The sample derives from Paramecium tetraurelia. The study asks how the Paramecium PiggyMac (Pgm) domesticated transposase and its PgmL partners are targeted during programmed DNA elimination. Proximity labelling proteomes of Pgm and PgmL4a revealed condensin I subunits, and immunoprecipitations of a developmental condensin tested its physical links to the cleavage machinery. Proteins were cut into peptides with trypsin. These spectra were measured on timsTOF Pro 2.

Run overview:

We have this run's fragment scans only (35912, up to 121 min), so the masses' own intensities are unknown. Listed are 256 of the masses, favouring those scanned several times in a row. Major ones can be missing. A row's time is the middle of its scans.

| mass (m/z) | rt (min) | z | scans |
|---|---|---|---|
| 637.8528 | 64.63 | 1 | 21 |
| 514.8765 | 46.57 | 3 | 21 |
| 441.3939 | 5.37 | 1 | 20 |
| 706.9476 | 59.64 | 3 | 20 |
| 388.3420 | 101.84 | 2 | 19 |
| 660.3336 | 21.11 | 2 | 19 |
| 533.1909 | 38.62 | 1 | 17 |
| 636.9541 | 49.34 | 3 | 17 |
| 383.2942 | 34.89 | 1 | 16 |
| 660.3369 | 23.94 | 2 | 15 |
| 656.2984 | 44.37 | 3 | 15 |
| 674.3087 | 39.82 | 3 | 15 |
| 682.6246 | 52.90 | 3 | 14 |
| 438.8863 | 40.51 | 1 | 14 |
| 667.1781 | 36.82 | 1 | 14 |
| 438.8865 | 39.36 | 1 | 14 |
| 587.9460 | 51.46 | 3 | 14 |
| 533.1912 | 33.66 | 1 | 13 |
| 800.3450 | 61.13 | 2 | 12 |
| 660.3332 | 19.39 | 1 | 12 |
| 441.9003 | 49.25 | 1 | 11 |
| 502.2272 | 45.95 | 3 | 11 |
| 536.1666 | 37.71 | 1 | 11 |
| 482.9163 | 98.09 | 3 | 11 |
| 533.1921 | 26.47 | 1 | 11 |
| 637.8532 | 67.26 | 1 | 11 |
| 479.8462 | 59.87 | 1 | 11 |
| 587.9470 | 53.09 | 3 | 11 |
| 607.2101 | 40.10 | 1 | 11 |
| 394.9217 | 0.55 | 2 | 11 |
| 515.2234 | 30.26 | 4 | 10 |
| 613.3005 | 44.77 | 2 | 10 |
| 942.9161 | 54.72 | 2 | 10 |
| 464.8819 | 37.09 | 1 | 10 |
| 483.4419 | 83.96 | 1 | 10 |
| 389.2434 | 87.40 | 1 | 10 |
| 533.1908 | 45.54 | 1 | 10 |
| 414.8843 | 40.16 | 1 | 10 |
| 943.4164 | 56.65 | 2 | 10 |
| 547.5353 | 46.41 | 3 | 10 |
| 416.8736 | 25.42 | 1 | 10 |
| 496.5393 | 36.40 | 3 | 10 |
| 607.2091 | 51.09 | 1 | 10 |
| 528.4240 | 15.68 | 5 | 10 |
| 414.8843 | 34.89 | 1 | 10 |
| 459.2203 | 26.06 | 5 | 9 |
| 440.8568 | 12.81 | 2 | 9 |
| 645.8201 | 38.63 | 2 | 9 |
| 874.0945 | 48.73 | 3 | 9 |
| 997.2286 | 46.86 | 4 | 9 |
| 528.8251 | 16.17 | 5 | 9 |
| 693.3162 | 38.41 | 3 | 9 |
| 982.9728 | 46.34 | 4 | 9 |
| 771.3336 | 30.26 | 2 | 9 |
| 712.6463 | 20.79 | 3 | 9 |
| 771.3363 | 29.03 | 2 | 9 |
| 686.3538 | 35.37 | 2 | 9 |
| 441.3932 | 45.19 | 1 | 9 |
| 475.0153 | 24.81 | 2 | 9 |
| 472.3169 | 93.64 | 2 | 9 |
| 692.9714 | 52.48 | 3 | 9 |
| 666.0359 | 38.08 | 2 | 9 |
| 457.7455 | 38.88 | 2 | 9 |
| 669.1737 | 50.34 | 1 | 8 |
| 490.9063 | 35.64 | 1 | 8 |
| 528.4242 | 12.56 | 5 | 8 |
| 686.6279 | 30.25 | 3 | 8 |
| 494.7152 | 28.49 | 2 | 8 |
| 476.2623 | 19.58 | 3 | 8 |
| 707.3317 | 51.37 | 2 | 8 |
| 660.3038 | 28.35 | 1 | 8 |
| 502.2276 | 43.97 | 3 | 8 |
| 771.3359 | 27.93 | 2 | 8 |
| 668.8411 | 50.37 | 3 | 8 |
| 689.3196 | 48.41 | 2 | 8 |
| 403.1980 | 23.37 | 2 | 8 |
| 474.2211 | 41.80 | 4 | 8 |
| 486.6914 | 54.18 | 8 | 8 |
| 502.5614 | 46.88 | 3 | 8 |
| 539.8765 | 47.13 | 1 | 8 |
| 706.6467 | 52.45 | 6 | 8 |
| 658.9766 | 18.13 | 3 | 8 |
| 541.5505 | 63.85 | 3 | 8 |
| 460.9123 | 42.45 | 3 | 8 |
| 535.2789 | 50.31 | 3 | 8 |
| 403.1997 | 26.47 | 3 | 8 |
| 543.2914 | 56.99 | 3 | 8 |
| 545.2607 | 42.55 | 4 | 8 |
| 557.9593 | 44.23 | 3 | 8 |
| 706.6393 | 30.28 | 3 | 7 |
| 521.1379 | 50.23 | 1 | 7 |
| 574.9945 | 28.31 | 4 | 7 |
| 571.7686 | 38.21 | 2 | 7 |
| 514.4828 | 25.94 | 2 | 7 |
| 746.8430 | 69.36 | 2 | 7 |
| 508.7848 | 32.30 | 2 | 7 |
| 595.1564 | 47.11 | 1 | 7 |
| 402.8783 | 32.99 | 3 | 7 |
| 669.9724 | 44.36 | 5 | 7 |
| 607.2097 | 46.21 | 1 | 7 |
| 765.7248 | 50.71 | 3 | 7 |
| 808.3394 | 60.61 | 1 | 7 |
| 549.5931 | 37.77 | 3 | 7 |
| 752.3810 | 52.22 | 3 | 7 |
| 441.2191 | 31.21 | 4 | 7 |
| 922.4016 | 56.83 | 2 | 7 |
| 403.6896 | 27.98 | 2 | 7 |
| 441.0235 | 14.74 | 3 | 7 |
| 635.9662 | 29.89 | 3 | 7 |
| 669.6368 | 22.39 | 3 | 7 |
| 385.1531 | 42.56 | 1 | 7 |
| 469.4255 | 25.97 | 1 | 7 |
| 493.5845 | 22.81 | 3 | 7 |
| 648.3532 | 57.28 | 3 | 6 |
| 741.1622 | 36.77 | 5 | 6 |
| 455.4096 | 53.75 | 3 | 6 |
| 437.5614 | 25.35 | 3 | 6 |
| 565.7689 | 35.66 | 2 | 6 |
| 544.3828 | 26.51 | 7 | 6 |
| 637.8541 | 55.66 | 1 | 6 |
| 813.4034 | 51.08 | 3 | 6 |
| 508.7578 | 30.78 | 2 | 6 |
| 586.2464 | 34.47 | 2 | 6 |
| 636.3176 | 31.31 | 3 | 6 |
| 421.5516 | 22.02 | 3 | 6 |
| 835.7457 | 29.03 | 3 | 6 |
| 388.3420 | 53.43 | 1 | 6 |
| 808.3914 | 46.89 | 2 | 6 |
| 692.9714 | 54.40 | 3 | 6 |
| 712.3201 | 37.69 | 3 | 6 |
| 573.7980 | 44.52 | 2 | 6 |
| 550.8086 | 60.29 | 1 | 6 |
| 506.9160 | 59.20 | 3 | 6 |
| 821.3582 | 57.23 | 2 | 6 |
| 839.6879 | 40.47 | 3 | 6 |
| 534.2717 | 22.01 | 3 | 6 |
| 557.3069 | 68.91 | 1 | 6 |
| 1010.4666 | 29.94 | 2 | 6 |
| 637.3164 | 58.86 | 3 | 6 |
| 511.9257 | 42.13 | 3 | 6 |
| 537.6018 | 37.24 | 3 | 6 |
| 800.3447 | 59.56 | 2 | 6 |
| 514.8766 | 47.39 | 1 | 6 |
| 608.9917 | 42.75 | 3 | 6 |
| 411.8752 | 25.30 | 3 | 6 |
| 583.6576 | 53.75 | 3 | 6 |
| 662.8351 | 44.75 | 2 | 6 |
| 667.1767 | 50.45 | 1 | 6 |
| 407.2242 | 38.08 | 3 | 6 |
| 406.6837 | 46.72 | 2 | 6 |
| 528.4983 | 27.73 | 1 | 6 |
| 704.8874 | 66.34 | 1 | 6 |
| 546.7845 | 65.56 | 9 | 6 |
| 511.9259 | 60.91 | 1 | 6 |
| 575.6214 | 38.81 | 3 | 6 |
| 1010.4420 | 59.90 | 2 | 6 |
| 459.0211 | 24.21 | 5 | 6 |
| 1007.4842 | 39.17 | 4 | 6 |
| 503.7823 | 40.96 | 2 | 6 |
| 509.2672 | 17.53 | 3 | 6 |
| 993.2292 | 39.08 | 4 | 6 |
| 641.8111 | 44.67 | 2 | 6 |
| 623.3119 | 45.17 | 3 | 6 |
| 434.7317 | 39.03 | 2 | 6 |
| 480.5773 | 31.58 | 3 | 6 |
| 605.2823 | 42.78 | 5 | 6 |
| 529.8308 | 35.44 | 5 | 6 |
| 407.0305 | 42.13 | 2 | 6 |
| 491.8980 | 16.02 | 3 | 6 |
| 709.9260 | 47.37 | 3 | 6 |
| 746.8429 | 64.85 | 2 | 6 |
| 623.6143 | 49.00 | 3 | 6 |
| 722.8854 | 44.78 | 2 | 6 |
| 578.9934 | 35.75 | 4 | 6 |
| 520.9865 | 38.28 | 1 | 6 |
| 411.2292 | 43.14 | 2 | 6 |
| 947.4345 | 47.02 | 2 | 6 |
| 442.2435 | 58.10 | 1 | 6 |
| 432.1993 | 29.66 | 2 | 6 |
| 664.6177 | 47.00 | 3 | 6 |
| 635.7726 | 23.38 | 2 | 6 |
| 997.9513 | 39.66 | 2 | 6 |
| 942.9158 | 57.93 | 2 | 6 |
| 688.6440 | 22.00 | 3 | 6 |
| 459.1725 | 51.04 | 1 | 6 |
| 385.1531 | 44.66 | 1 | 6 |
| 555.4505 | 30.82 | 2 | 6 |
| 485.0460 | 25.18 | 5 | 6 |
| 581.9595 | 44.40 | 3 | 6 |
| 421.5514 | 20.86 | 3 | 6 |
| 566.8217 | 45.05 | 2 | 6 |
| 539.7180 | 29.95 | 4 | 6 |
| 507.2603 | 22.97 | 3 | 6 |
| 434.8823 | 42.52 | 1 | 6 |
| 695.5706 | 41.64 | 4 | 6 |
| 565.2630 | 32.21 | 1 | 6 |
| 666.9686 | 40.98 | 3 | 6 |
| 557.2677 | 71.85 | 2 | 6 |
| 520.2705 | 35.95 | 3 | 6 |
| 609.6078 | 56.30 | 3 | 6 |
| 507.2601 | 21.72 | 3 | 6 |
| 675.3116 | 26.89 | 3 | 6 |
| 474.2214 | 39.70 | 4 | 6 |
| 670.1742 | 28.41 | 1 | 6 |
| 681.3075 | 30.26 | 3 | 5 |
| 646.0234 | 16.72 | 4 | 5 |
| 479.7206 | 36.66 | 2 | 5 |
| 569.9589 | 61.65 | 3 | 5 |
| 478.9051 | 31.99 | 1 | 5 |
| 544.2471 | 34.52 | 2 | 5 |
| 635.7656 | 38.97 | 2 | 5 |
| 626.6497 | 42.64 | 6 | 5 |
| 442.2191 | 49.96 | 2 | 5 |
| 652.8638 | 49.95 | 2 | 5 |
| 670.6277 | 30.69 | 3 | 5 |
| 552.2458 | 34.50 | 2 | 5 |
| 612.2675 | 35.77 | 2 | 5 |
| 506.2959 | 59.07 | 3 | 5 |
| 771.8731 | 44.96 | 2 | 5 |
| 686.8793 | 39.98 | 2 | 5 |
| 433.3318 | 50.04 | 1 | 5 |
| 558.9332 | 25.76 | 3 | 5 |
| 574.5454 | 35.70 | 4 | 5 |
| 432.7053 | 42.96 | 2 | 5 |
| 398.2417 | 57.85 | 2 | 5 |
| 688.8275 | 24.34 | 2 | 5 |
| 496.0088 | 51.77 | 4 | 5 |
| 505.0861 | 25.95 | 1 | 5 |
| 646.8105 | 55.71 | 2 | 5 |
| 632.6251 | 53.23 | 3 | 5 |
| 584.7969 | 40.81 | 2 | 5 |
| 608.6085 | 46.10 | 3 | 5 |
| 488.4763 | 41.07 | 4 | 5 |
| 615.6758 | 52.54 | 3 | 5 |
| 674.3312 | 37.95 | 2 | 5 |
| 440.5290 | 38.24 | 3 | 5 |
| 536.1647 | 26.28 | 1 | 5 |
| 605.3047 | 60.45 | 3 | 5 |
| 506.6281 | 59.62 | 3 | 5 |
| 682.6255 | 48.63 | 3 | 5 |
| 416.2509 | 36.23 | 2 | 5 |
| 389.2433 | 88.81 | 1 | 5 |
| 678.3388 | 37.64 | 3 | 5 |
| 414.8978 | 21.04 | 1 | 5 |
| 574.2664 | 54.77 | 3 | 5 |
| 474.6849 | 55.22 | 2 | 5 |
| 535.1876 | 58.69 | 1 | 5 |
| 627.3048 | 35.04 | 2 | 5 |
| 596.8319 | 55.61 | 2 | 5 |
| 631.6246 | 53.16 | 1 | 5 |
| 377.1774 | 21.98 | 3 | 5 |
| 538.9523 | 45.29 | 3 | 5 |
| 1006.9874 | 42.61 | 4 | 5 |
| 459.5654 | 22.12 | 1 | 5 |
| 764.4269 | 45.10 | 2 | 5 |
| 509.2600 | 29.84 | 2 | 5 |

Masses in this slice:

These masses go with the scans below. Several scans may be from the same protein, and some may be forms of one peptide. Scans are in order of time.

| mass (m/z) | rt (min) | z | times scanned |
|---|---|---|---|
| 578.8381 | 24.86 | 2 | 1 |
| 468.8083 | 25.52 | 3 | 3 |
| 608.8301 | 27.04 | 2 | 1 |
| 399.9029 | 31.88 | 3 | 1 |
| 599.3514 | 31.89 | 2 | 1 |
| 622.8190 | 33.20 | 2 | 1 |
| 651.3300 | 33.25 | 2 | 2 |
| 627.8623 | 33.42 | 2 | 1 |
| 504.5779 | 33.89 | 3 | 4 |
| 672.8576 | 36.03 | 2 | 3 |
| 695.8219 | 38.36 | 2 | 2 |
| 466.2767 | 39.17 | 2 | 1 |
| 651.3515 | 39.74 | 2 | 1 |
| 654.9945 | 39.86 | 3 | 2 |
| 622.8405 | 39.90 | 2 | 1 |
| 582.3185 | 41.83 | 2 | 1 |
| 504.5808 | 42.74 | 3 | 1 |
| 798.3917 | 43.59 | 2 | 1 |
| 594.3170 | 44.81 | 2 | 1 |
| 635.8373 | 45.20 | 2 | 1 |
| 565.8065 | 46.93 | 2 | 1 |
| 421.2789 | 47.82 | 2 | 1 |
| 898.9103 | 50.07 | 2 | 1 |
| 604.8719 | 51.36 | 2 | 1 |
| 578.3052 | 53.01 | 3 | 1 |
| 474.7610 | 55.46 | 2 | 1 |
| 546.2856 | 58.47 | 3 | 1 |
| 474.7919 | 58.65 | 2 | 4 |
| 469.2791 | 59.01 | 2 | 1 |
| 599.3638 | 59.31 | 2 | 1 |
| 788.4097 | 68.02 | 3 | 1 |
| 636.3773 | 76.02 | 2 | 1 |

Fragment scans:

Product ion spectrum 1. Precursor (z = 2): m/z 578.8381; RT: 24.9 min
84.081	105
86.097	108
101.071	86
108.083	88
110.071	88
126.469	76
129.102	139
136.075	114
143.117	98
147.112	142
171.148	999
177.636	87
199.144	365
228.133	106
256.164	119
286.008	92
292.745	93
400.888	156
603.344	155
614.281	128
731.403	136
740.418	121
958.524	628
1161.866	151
Assignment: VVGAVQTNLQK
Confidence: 99%
Assignments: Imm-K-NH3 at 84.081 | Imm-L/I at 86.097 | Imm-Q at 101.071 | y1-H2O at 129.102 | y1 at 147.112 | a2 at 171.148 | b2 at 199.144 | internal VQ at 228.133 | b3 at 256.164 | y5 at 603.344 | y6 at 731.403 | y9 at 958.524

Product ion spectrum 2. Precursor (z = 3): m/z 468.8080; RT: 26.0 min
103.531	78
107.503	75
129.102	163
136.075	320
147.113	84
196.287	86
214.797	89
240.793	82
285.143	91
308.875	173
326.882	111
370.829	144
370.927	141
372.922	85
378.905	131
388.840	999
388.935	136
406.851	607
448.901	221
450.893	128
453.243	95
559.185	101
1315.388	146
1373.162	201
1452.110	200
Assignment: unknown

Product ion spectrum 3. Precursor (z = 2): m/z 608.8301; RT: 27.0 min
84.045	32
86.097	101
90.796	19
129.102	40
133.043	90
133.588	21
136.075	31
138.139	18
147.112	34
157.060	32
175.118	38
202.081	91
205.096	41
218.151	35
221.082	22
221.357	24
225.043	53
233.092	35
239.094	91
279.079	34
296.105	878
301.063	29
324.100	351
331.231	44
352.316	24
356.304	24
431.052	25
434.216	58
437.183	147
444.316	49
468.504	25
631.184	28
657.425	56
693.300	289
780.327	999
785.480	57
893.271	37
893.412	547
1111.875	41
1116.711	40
Assignment: SNTEQNVILAK
Confidence: 90%
Assignments: Imm-E-H2O at 84.045 | Imm-L/I at 86.097 | y1-H2O at 129.102 | y1 at 147.112 | b2 at 202.081 | y2 at 218.151 | y3 at 331.231 | y4 at 444.316 | y6 at 657.425 | y7 at 785.480

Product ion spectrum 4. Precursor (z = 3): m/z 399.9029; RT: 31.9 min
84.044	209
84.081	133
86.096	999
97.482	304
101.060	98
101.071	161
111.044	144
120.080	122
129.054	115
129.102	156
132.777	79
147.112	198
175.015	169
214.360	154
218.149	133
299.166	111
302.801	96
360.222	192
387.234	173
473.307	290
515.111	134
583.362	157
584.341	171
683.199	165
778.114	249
Assignment: LGQAQVQLAAAK
Confidence: 90%
Assignments: Imm-Q-NH3 at 84.044 | Imm-K-NH3 at 84.081 | Imm-L/I at 86.096 | Imm-Q at 101.071 | y1-H2O at 129.102 | y1 at 147.112 | y2 at 218.149 | b3 at 299.166 | y4 at 360.222 | y5 at 473.307 | y6-NH3 at 584.341

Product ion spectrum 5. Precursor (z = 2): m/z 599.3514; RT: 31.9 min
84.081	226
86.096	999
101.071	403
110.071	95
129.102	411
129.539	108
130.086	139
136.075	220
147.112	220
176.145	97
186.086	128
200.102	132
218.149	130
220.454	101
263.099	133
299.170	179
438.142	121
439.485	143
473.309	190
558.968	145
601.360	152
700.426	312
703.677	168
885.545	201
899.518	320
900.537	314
The same neutral mass as scan 4, at another charge and at about the same time. Shared peaks include that scan's b3, y1, y2 and y5.
Assignment: LGQAQVQLAAAK
Confidence: 99%
Assignments: Imm-K-NH3 at 84.081 | Imm-L/I at 86.096 | Imm-Q at 101.071 | y1-H2O at 129.102 | y1-NH3 at 130.086 | y1 at 147.112 | internal GQ at 186.086 | internal QA at 200.102 | y2 at 218.149 | b3 at 299.170 | y5 at 473.309 | y6 at 601.360 | y7 at 700.426 | y9 at 899.518

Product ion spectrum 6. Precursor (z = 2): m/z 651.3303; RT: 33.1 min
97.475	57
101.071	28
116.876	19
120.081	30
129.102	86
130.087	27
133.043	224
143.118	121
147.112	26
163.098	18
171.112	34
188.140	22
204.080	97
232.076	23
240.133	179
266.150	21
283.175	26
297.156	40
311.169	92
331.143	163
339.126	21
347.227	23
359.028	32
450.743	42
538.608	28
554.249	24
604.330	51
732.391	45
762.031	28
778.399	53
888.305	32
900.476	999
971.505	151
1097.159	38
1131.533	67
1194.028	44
Assignment: GLC(cam)APAQAE(cam)SLK
Confidence: 75%
Other candidates: other (25%)
Assignments: Imm-Q at 101.071 | y1-H2O at 129.102 | y1-NH3 at 130.087 | Imm-C(cam) at 133.043 | a2 at 143.118 | y1 at 147.112 | b2 at 171.112 | internal C(cam)A-CO at 204.080 | internal C(cam)A at 232.076 | internal APA at 240.133 | internal PAQ at 297.156 | b3 at 331.143 | y3 at 347.227 | y8++ at 450.743 | y5 at 604.330 | y6 at 732.391 | y8 at 900.476 | y9 at 971.505 | y10 at 1131.533

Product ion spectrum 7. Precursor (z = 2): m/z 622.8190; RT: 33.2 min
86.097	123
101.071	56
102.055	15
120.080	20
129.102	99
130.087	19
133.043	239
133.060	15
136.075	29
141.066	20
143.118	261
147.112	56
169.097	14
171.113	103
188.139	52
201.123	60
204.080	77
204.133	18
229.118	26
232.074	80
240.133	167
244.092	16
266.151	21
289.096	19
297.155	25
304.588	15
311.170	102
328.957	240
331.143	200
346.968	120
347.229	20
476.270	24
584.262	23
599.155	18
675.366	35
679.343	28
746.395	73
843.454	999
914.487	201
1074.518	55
Assignment: GLC(cam)APAQAESLK
Confidence: 99%
Assignments: Imm-L/I at 86.097 | Imm-Q at 101.071 | Imm-E at 102.055 | y1-H2O at 129.102 | y1-NH3 at 130.087 | Imm-C(cam) at 133.043 | a2 at 143.118 | y1 at 147.112 | internal AP at 169.097 | b2 at 171.113 | internal SL at 201.123 | internal C(cam)A-CO at 204.080 | internal C(cam)A at 232.074 | internal APA at 240.133 | internal PAQ at 297.155 | b3 at 331.143 | y3 at 347.229 | y4 at 476.270 | internal PAQAES at 584.262 | y6 at 675.366 | y7 at 746.395 | y8 at 843.454 | y9 at 914.487 | y10 at 1074.518

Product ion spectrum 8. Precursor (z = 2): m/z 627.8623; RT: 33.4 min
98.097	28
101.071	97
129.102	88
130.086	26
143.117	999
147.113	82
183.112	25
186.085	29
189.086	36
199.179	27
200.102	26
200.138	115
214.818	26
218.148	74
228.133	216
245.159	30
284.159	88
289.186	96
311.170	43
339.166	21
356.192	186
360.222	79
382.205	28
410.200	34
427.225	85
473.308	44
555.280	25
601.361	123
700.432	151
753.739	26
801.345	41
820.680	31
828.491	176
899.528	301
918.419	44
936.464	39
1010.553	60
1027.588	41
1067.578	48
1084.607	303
Relative to scan 5, the neutral mass is about 57.02 Da heavier. Recurring here: that scan's y1, y2, y5, y6, y7 and y9. Moved by the same mass: that scan's b3 to 356.192.
Assignment: (cam)-LGQAQVQLAAAK
Confidence: 75%
Other candidates: other (25%)
Assignments: Imm-Q at 101.071 | y1-H2O at 129.102 | y1-NH3 at 130.086 | a1 at 143.117 | y1 at 147.113 | internal GQ at 186.085 | internal QA at 200.102 | a2 at 200.138 | y2 at 218.148 | b2 at 228.133 | y3 at 289.186 | b3-NH3 at 339.166 | b3 at 356.192 | y4 at 360.222 | b4-NH3 at 410.200 | b4 at 427.225 | y5 at 473.308 | y6 at 601.361 | y7 at 700.432 | y8 at 828.491 | y9 at 899.528 | y10-NH3 at 1010.553 | y10 at 1027.588 | y11-NH3 at 1067.578 | y11 at 1084.607

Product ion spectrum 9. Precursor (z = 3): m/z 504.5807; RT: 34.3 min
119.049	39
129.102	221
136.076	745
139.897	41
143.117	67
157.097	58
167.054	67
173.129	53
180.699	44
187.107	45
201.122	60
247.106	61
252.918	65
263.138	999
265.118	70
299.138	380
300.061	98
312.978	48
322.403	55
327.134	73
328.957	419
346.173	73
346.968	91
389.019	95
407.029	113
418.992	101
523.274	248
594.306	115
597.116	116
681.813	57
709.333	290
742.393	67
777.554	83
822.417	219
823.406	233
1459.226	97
Assignment: YYYTVIDAPGH(cam)R
Confidence: 35%
Other candidates: other (65%)
Assignments: Imm-Y at 136.076 | a2 at 299.138 | b2 at 327.134 | y4 at 523.274 | y5 at 594.306 | y6 at 709.333 | y7 at 822.417

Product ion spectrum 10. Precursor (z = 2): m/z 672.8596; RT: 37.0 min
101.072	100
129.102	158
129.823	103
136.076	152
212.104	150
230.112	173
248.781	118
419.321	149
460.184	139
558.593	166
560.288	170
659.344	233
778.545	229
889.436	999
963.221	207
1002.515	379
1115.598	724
Assignment: QTLIETQVE(cam)AR
Confidence: 35%
Other candidates: other (65%)
Assignments: a1 at 101.072 | b2-H2O at 212.104 | b2 at 230.112 | y5 at 659.344 | y7 at 889.436 | y8 at 1002.515 | y9 at 1115.598

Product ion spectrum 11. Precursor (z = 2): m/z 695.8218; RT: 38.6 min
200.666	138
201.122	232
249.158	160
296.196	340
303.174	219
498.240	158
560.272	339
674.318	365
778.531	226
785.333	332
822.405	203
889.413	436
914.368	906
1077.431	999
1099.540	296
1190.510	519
Assignment: VTLYESTDYN(deam)GK
Confidence: 80%
Other candidates: other (20%)
Assignments: b2 at 201.122 | b3-H2O at 296.196 | y7 at 785.333 | y8 at 914.368 | y9 at 1077.431 | y10 at 1190.510

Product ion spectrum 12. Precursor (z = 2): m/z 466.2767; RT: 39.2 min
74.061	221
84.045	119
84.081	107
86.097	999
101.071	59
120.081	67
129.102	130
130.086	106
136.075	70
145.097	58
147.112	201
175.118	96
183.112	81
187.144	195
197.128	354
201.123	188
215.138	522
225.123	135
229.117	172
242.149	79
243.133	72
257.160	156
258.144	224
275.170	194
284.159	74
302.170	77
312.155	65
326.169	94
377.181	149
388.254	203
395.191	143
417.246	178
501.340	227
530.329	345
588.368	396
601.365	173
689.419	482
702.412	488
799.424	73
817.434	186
Assignment: ELTSLIQK
Confidence: 98%
Assignments: Imm-T at 74.061 | Imm-E-H2O at 84.045 | Imm-K-NH3 at 84.081 | Imm-L/I at 86.097 | Imm-Q at 101.071 | y1-H2O at 129.102 | y1-NH3 at 130.086 | y1 at 147.112 | internal SL-H2O at 183.112 | internal SL at 201.123 | a2 at 215.138 | b2-H2O at 225.123 | internal IQ at 242.149 | b2 at 243.133 | y2-H2O at 257.160 | y2-NH3 at 258.144 | y2 at 275.170 | internal LTS-H2O at 284.159 | internal LTS at 302.170 | b3-H2O at 326.169 | y3 at 388.254 | y4 at 501.340 | y5 at 588.368 | y6 at 689.419

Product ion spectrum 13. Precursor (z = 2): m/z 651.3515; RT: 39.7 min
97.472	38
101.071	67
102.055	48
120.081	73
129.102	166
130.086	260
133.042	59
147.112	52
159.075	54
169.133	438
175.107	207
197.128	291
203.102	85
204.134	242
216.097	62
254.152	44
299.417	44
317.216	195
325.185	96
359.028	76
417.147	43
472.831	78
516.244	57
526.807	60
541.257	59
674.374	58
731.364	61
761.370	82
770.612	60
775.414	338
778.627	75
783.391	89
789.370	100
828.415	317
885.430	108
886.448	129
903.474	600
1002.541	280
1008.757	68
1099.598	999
Assignment: TTPVQTDIE(cam)IK
Confidence: 20%
Other candidates: TTPVQTD(cam)IEIK (20%); other (60%)
Assignments, taking the likeliest candidate: Imm-Q at 101.071 | y1-H2O at 129.102 | y1-NH3 at 130.086 | y1 at 147.112 | internal PV-CO at 169.133 | a2 at 175.107 | internal PV at 197.128 | b2 at 203.102 | internal PVQ at 325.185 | internal PVQTD at 541.257 | y5 at 674.374 | y6 at 775.414 | y7-NH3 at 886.448 | y7 at 903.474 | y8 at 1002.541 | y9 at 1099.598

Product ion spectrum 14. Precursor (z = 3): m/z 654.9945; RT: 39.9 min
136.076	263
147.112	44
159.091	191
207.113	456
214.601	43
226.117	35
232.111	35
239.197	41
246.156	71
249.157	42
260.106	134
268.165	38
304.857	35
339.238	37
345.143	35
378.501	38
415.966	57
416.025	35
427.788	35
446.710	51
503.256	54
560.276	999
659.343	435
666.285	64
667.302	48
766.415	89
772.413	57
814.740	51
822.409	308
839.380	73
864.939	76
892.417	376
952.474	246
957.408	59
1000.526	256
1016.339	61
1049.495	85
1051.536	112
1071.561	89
Assignment: SFNGRPILDAPQQYNDK
Confidence: 90%
Assignments: Imm-Y at 136.076 | y1 at 147.112 | a2 at 207.113 | y7++ at 446.710 | y5 at 667.302 | b7 at 772.413 | y15++ at 864.939 | y7 at 892.417 | b9 at 1000.526 | b10 at 1071.561

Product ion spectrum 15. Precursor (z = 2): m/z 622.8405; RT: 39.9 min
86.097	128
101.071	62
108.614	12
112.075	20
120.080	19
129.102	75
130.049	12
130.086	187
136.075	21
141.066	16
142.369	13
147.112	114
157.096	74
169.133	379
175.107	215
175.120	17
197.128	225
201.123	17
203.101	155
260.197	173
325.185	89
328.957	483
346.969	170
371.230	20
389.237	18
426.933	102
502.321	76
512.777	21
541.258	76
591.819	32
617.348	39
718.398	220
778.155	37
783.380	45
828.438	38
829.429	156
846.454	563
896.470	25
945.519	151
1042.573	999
Assignment: TTPVQTDIEIK
Confidence: 99%
Assignments: Imm-L/I at 86.097 | Imm-Q at 101.071 | y1-H2O at 129.102 | y1-NH3 at 130.086 | y1 at 147.112 | internal PV-CO at 169.133 | a2 at 175.107 | internal PV at 197.128 | b2 at 203.101 | y2 at 260.197 | internal PVQ at 325.185 | y3-H2O at 371.230 | y3 at 389.237 | y4 at 502.321 | internal PVQTD at 541.258 | y5 at 617.348 | y6 at 718.398 | y7-H2O at 828.438 | y7-NH3 at 829.429 | y7 at 846.454 | y8 at 945.519 | y9 at 1042.573

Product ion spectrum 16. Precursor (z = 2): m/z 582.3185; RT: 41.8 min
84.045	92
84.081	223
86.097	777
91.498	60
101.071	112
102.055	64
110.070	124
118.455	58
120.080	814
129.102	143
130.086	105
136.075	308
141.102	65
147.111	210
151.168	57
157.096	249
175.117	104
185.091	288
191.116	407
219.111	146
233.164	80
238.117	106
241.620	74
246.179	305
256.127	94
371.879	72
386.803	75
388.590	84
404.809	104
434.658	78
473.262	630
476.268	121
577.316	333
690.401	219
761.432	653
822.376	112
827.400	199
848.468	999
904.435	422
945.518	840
Assignment: FAPSAITTEVK
Confidence: 99%
Assignments: Imm-E-H2O at 84.045 | Imm-K-NH3 at 84.081 | Imm-L/I at 86.097 | Imm-E at 102.055 | Imm-F at 120.080 | y1-H2O at 129.102 | y1-NH3 at 130.086 | y1 at 147.111 | internal PS-CO at 157.096 | internal PS at 185.091 | a2 at 191.116 | b2 at 219.111 | internal APS-H2O at 238.117 | y2 at 246.179 | internal APS at 256.127 | y9++ at 473.262 | y4 at 476.268 | y5 at 577.316 | y6 at 690.401 | y7 at 761.432 | y8 at 848.468 | y9 at 945.518

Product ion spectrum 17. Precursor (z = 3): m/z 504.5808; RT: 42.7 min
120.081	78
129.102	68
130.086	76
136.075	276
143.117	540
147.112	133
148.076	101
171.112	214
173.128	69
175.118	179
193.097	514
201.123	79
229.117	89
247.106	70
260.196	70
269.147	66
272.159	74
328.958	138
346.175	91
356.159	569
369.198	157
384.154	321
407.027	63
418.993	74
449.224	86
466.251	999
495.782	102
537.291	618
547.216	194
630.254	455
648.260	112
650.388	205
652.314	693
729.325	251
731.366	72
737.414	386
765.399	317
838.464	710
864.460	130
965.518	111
Assignment: (cam)-YYYTVIDAPGHR
Confidence: 75%
Other candidates: other (25%)
Assignments: Imm-Y at 136.075 | internal TV-CO at 173.128 | y1 at 175.118 | a1 at 193.097 | internal TV at 201.123 | internal ID at 229.117 | y5++ at 269.147 | a2 at 356.159 | y3 at 369.198 | b2 at 384.154 | y4-NH3 at 449.224 | y4 at 466.251 | y5 at 537.291 | b3 at 547.216 | b4-H2O at 630.254 | b4 at 648.260 | y6 at 652.314 | b5-H2O at 729.325 | y7 at 765.399 | y8 at 864.460 | y9 at 965.518

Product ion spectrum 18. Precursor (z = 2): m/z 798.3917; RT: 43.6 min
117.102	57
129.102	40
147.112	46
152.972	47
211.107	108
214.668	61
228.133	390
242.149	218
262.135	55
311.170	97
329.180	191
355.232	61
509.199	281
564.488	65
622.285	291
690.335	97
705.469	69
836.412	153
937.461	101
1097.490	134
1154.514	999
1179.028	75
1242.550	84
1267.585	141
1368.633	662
Assignment: VQTLGC(cam)TTIIC(cam)SDK
Confidence: 99%
Assignments: y1-H2O at 129.102 | y1 at 147.112 | b2-NH3 at 211.107 | b2 at 228.133 | y2 at 262.135 | b3-H2O at 311.170 | b3 at 329.180 | y4 at 509.199 | y5 at 622.285 | y7 at 836.412 | y8 at 937.461 | y9 at 1097.490 | y10 at 1154.514 | y11 at 1267.585 | y12 at 1368.633

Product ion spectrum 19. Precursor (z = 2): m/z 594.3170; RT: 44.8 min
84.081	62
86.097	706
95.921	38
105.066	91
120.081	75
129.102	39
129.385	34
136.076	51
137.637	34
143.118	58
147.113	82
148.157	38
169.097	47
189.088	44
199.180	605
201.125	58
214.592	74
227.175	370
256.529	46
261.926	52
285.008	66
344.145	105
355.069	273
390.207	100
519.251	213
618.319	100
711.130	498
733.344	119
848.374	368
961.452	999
Assignment: LIIDDVE(cam)GTR
Confidence: 30%
Other candidates: other (70%)
Assignments: Imm-L/I at 86.097 | a2 at 199.180 | b2 at 227.175 | internal IDD at 344.145 | y4 at 519.251 | y5 at 618.319 | y6 at 733.344 | y7 at 848.374 | y8 at 961.452

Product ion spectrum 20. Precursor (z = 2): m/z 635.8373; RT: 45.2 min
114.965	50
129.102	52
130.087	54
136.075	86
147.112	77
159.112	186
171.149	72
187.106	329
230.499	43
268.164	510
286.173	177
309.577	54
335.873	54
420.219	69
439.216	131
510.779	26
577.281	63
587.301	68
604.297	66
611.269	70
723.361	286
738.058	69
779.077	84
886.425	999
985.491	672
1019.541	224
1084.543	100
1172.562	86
Assignment: VSVVYGNLYEK
Confidence: 99%
Assignments: y1-H2O at 129.102 | y1-NH3 at 130.087 | Imm-Y at 136.075 | y1 at 147.112 | a2 at 159.112 | b2 at 187.106 | b3-H2O at 268.164 | b3 at 286.173 | y3 at 439.216 | y6 at 723.361 | y7 at 886.425 | y8 at 985.491

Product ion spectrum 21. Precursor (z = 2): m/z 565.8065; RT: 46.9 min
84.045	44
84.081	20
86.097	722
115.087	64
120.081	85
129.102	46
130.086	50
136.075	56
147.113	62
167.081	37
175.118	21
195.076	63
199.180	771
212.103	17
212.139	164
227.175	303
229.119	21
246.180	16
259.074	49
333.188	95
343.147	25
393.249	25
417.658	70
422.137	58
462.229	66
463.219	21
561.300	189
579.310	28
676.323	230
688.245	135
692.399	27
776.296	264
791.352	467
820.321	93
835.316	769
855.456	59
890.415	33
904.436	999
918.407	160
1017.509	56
Assignment: LIIDDVEGTR
Confidence: 99%
Assignments: Imm-E-H2O at 84.045 | Imm-L/I at 86.097 | y1 at 175.118 | a2 at 199.180 | b2 at 227.175 | internal ID at 229.119 | y3 at 333.188 | y4 at 462.229 | y5 at 561.300 | y6 at 676.323 | y7 at 791.352 | y8 at 904.436 | y9 at 1017.509

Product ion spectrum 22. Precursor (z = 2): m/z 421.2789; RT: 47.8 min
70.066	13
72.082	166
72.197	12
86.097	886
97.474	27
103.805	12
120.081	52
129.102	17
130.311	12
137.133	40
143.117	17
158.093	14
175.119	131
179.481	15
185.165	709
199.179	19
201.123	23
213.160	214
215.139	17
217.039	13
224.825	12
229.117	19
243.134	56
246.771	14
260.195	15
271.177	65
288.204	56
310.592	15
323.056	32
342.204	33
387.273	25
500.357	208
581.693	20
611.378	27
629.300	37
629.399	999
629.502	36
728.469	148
Assignment: IVEIVLR
Confidence: 98%
Assignments: Imm-V at 72.082 | Imm-L/I at 86.097 | y1-NH3 at 158.093 | y1 at 175.119 | a2 at 185.165 | internal VE-CO at 201.123 | b2 at 213.160 | internal EI-CO at 215.139 | internal VE at 229.117 | internal EI at 243.134 | y2-NH3 at 271.177 | y2 at 288.204 | b3 at 342.204 | y3 at 387.273 | y4 at 500.357 | y5 at 629.399 | y6 at 728.469

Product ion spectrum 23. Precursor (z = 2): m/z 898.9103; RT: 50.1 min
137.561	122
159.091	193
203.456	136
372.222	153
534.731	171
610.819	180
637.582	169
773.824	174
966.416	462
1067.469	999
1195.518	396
Assignment: TSWNLQTGGANFC(cam)GQR
Confidence: 60%
Other candidates: other (40%)
Assignments: Imm-W at 159.091 | y9 at 966.416 | y10 at 1067.469 | y11 at 1195.518

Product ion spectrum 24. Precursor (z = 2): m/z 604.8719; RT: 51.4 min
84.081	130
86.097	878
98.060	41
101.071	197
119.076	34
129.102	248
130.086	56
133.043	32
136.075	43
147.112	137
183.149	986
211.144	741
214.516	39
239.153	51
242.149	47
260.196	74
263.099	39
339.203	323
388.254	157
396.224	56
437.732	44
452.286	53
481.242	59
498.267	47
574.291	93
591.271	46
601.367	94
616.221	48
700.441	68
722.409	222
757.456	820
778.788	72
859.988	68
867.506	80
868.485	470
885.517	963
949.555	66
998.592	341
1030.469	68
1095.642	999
Assignment: IPIQGVNVQLK
Confidence: 99%
Assignments: Imm-K-NH3 at 84.081 | Imm-L/I at 86.097 | Imm-Q at 101.071 | y1-H2O at 129.102 | y1-NH3 at 130.086 | y1 at 147.112 | a2 at 183.149 | b2 at 211.144 | internal IQ at 242.149 | y2 at 260.196 | internal PIQ at 339.203 | y3 at 388.254 | internal PIQG at 396.224 | b4 at 452.286 | y5 at 601.367 | y6 at 700.441 | b7 at 722.409 | y7 at 757.456 | y8-NH3 at 868.485 | y8 at 885.517 | b9 at 949.555 | y9 at 998.592 | y10 at 1095.642

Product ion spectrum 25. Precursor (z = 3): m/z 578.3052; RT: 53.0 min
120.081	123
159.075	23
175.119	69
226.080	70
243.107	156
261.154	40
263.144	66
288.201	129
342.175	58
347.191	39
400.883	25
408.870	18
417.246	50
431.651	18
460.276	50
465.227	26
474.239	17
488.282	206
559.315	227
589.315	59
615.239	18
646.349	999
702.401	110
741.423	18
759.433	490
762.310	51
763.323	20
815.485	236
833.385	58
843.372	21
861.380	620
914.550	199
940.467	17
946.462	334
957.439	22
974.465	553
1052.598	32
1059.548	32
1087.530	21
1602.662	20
Assignment: VFDRDGNGLISAAELR
Confidence: 99%
Assignments: Imm-F at 120.081 | internal SA at 159.075 | y1 at 175.119 | y2 at 288.201 | internal GNGL at 342.175 | y3 at 417.246 | y4 at 488.282 | y5 at 559.315 | y6 at 646.349 | y7-H2O at 741.423 | y7 at 759.433 | a8 at 833.385 | b8-H2O at 843.372 | b8 at 861.380 | b9-NH3 at 957.439 | b9 at 974.465

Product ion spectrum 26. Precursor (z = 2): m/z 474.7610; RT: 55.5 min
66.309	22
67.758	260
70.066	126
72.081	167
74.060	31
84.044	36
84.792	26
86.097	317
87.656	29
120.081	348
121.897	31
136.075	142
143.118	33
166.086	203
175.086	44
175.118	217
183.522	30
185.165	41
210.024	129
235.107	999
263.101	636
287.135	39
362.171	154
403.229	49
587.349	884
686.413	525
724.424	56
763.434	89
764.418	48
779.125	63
Assignment: DFVLAVER
Confidence: 95%
Assignments: Imm-V at 72.081 | Imm-E-H2O at 84.044 | Imm-L/I at 86.097 | Imm-F at 120.081 | y1 at 175.118 | a2 at 235.107 | b2 at 263.101 | y2-NH3 at 287.135 | b3 at 362.171 | y3 at 403.229 | y5 at 587.349 | y6 at 686.413

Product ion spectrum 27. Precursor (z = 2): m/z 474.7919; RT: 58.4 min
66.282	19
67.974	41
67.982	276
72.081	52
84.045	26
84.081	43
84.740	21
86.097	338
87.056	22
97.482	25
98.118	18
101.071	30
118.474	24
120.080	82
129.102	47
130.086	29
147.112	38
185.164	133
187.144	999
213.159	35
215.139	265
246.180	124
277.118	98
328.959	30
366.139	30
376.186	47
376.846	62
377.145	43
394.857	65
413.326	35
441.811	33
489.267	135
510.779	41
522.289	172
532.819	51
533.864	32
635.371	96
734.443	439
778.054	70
Assignment: TIVIFEVK
Confidence: 98%
Assignments: Imm-V at 72.081 | Imm-E-H2O at 84.045 | Imm-K-NH3 at 84.081 | Imm-L/I at 86.097 | Imm-F at 120.080 | y1-H2O at 129.102 | y1-NH3 at 130.086 | y1 at 147.112 | internal IV-CO at 185.164 | a2 at 187.144 | internal IV at 213.159 | b2 at 215.139 | y2 at 246.180 | internal FE at 277.118 | internal FEV at 376.186 | internal VIFE at 489.267 | y4 at 522.289 | y5 at 635.371 | y6 at 734.443

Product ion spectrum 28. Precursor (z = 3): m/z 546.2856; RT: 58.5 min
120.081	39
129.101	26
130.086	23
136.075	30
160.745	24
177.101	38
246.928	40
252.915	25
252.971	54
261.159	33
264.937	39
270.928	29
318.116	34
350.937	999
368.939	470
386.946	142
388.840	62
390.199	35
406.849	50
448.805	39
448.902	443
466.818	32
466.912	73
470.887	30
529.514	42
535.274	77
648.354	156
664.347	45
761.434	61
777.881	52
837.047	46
Assignment: IFEATDQALLESTAK
Confidence: 90%
Assignments: Imm-F at 120.081 | y1-H2O at 129.101 | y1-NH3 at 130.086 | b2 at 261.159 | b3 at 390.199 | y5 at 535.274 | y6 at 648.354 | y7 at 761.434

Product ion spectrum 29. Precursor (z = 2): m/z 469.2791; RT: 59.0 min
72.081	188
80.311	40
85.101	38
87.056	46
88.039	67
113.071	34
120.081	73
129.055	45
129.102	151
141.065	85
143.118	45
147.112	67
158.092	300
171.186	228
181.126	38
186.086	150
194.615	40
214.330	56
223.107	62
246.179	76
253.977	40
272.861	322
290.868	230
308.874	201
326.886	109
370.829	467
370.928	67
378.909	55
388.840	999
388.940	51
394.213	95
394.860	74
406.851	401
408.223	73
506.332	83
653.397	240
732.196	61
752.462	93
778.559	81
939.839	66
Assignment: NAVFFIVK
Confidence: 99%
Assignments: Imm-V at 72.081 | a1 at 87.056 | Imm-F at 120.081 | y1-H2O at 129.102 | y1 at 147.112 | a2 at 158.092 | b2 at 186.086 | y2 at 246.179 | internal VFF at 394.213 | internal FFI at 408.223 | y4 at 506.332 | y5 at 653.397 | y6 at 752.462

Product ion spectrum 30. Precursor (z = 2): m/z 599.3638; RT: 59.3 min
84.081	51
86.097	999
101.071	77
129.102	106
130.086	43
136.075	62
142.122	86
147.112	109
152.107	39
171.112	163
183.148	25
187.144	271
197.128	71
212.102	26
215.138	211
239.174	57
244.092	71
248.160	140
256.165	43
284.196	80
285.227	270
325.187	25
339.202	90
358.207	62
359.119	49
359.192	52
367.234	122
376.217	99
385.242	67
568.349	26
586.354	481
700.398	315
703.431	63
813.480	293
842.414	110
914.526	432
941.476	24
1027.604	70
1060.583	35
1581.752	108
Assignment: GLLTLNPIQTK
Confidence: 99%
Assignments: Imm-K-NH3 at 84.081 | Imm-L/I at 86.097 | Imm-Q at 101.071 | y1-H2O at 129.102 | y1-NH3 at 130.086 | y1 at 147.112 | b2 at 171.112 | internal LT-CO at 187.144 | internal LT-H2O at 197.128 | internal NP at 212.102 | internal LT at 215.138 | y2 at 248.160 | b3 at 284.196 | internal LNP at 325.187 | internal PIQ at 339.202 | y3-H2O at 358.207 | y3-NH3 at 359.192 | b4-H2O at 367.234 | y3 at 376.217 | b4 at 385.242 | y5-H2O at 568.349 | y5 at 586.354 | y6 at 700.398 | y7 at 813.480 | y8 at 914.526 | y9 at 1027.604

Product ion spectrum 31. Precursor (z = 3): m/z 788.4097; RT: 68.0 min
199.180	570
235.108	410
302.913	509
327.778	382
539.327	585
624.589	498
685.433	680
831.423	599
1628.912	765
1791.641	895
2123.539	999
Assignment: LIPTKPM(ox)C(cam)VEIFSEYPPLGR
Confidence: 60%
Other candidates: other (40%)
Assignments: a2 at 199.180 | y5 at 539.327 | y7 at 831.423

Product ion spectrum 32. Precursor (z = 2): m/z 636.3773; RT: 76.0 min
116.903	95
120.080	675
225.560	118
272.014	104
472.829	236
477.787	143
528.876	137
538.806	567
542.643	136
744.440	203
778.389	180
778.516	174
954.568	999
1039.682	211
Assignment: GIFPLQNITLR
Confidence: 60%
Other candidates: other (40%)
Assignments: Imm-F at 120.080 | y8++ at 477.787 | y6 at 744.440 | y8 at 954.568

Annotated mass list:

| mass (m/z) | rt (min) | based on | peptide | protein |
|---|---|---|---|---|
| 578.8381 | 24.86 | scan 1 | VVGAVQTNLQK | a variant or close relative of SERCA2 |
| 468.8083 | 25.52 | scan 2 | unlabelled | - |
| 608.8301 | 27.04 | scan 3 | SNTEQNVILAK | YTH domain-containing protein (A0BC69) |
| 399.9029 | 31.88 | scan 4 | LGQAQVQLAAAK | Trichocyst matrix protein (A0BG49) |
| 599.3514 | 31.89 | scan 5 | LGQAQVQLAAAK | Trichocyst matrix protein (A0BG49) |
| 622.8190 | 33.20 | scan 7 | GLC(cam)APAQAESLK | 40S ribosomal protein S3 (A0DTU4) |
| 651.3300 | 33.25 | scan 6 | GLC(cam)APAQAE(cam)SLK (uncertain) | 40S ribosomal protein S3 (A0DTU4), if the peptide is right |
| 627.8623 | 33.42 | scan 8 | (cam)-LGQAQVQLAAAK (uncertain) | Trichocyst matrix protein (A0BG49), if the peptide is right |
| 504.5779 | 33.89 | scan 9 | YYYTVIDAPGH(cam)R (only a guess) | EF-1a, if the peptide is right |
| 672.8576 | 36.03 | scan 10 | QTLIETQVE(cam)AR (only a guess) | Small ribosomal subunit protein eS1 (A0C5S9), if the peptide is right |
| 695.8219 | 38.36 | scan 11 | VTLYESTDYN(deam)GK (uncertain) | Beta/gamma crystallin 'Greek key' domain-containing protein (A0BK69), if the peptide is right |
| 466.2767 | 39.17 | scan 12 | ELTSLIQK | 40S ribosomal protein S3 (A0DTU4) |
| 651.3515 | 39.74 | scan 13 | TTPVQTDIE(cam)IK (only a guess) | 40S ribosomal protein S3 (A0DTU4), if the peptide is right |
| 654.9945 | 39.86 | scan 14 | SFNGRPILDAPQQYNDK | SERCA2 |
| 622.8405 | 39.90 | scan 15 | TTPVQTDIEIK | 40S ribosomal protein S3 (A0DTU4) |
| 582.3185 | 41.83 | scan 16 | FAPSAITTEVK | EF-1a |
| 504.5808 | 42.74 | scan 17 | (cam)-YYYTVIDAPGHR (uncertain) | EF-1a, if the peptide is right |
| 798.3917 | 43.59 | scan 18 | VQTLGC(cam)TTIIC(cam)SDK | SERCA2 |
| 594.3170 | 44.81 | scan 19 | LIIDDVE(cam)GTR (only a guess) | Small ribosomal subunit protein eS1 (A0C5S9), if the peptide is right |
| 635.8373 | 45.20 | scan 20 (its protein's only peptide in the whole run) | VSVVYGNLYEK | Uncharacterized protein (A0CG76) (rests on one peptide) |
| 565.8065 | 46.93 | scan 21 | LIIDDVEGTR | Small ribosomal subunit protein eS1 (A0C5S9) |
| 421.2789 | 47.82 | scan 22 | IVEIVLR | a variant or close relative of Small ribosomal subunit protein eS1 (A0C5S9) |
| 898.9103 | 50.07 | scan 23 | TSWNLQTGGANFC(cam)GQR (uncertain) | a variant or close relative of Beta/gamma crystallin 'Greek key' domain-containing protein (A0BK69), if the peptide is right |
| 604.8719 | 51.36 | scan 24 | IPIQGVNVQLK | YTH domain-containing protein (A0BC69) |
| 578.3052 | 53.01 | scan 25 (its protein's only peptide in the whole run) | VFDRDGNGLISAAELR | CAM (rests on one peptide) |
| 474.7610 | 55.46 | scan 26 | DFVLAVER | Beta/gamma crystallin 'Greek key' domain-containing protein (A0BK69) |
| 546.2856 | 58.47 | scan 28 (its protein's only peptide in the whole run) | IFEATDQALLESTAK | Translation elongation factor EF1B beta/delta subunit guanine nucleotide exchange domain-containing protein (A0BNC9) (rests on one peptide) |
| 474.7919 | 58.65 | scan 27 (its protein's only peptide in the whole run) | TIVIFEVK | Translation elongation factor EF1B beta/delta subunit guanine nucleotide exchange domain-containing protein (A0BNC9) (rests on one peptide) |
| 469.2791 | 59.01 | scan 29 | NAVFFIVK | YTH domain-containing protein (A0BC69) |
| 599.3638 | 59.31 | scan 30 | GLLTLNPIQTK | GCF C-terminal domain-containing protein (A0DKI1) |
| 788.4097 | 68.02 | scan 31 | LIPTKPM(ox)C(cam)VEIFSEYPPLGR (uncertain) | EF-1a, if the peptide is right |
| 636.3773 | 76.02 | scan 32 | GIFPLQNITLR (uncertain) | a variant or close relative of Small ribosomal subunit protein eS1 (A0C5S9), if the peptide is right |

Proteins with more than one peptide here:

- Scans 1, 14 and 18: 3 peptides of P-type Ca(2+) transporter (SERCA2, Q9N9D8) or of its close relatives.
- Scans 3, 24 and 29: 3 peptides of YTH domain-containing protein (GSPATT00004230001, A0BC69). These scans cover residues 19-29 and 168-186 of its 510 residues.
- Scans 7, 12 and 15: 3 peptides of 40S ribosomal protein S3 (GSPATT00020144001, A0DTU4). These scans cover residues 43-53, 70-77 and 97-108 of its 230 residues. Scans 6 and 13 may belong here too.
- Scans 21 and 22: 2 peptides of Small ribosomal subunit protein eS1 (GSPATT00035275001, A0C5S9) or of its close relatives. Scans 10, 19 and 32 may belong here too.
- Scans 27 and 28: 2 peptides of Translation elongation factor EF1B beta/delta subunit guanine nucleotide exchange domain-containing protein (GSPATT00030684001, A0BNC9). These scans cover residues 141-163 of its 230 residues.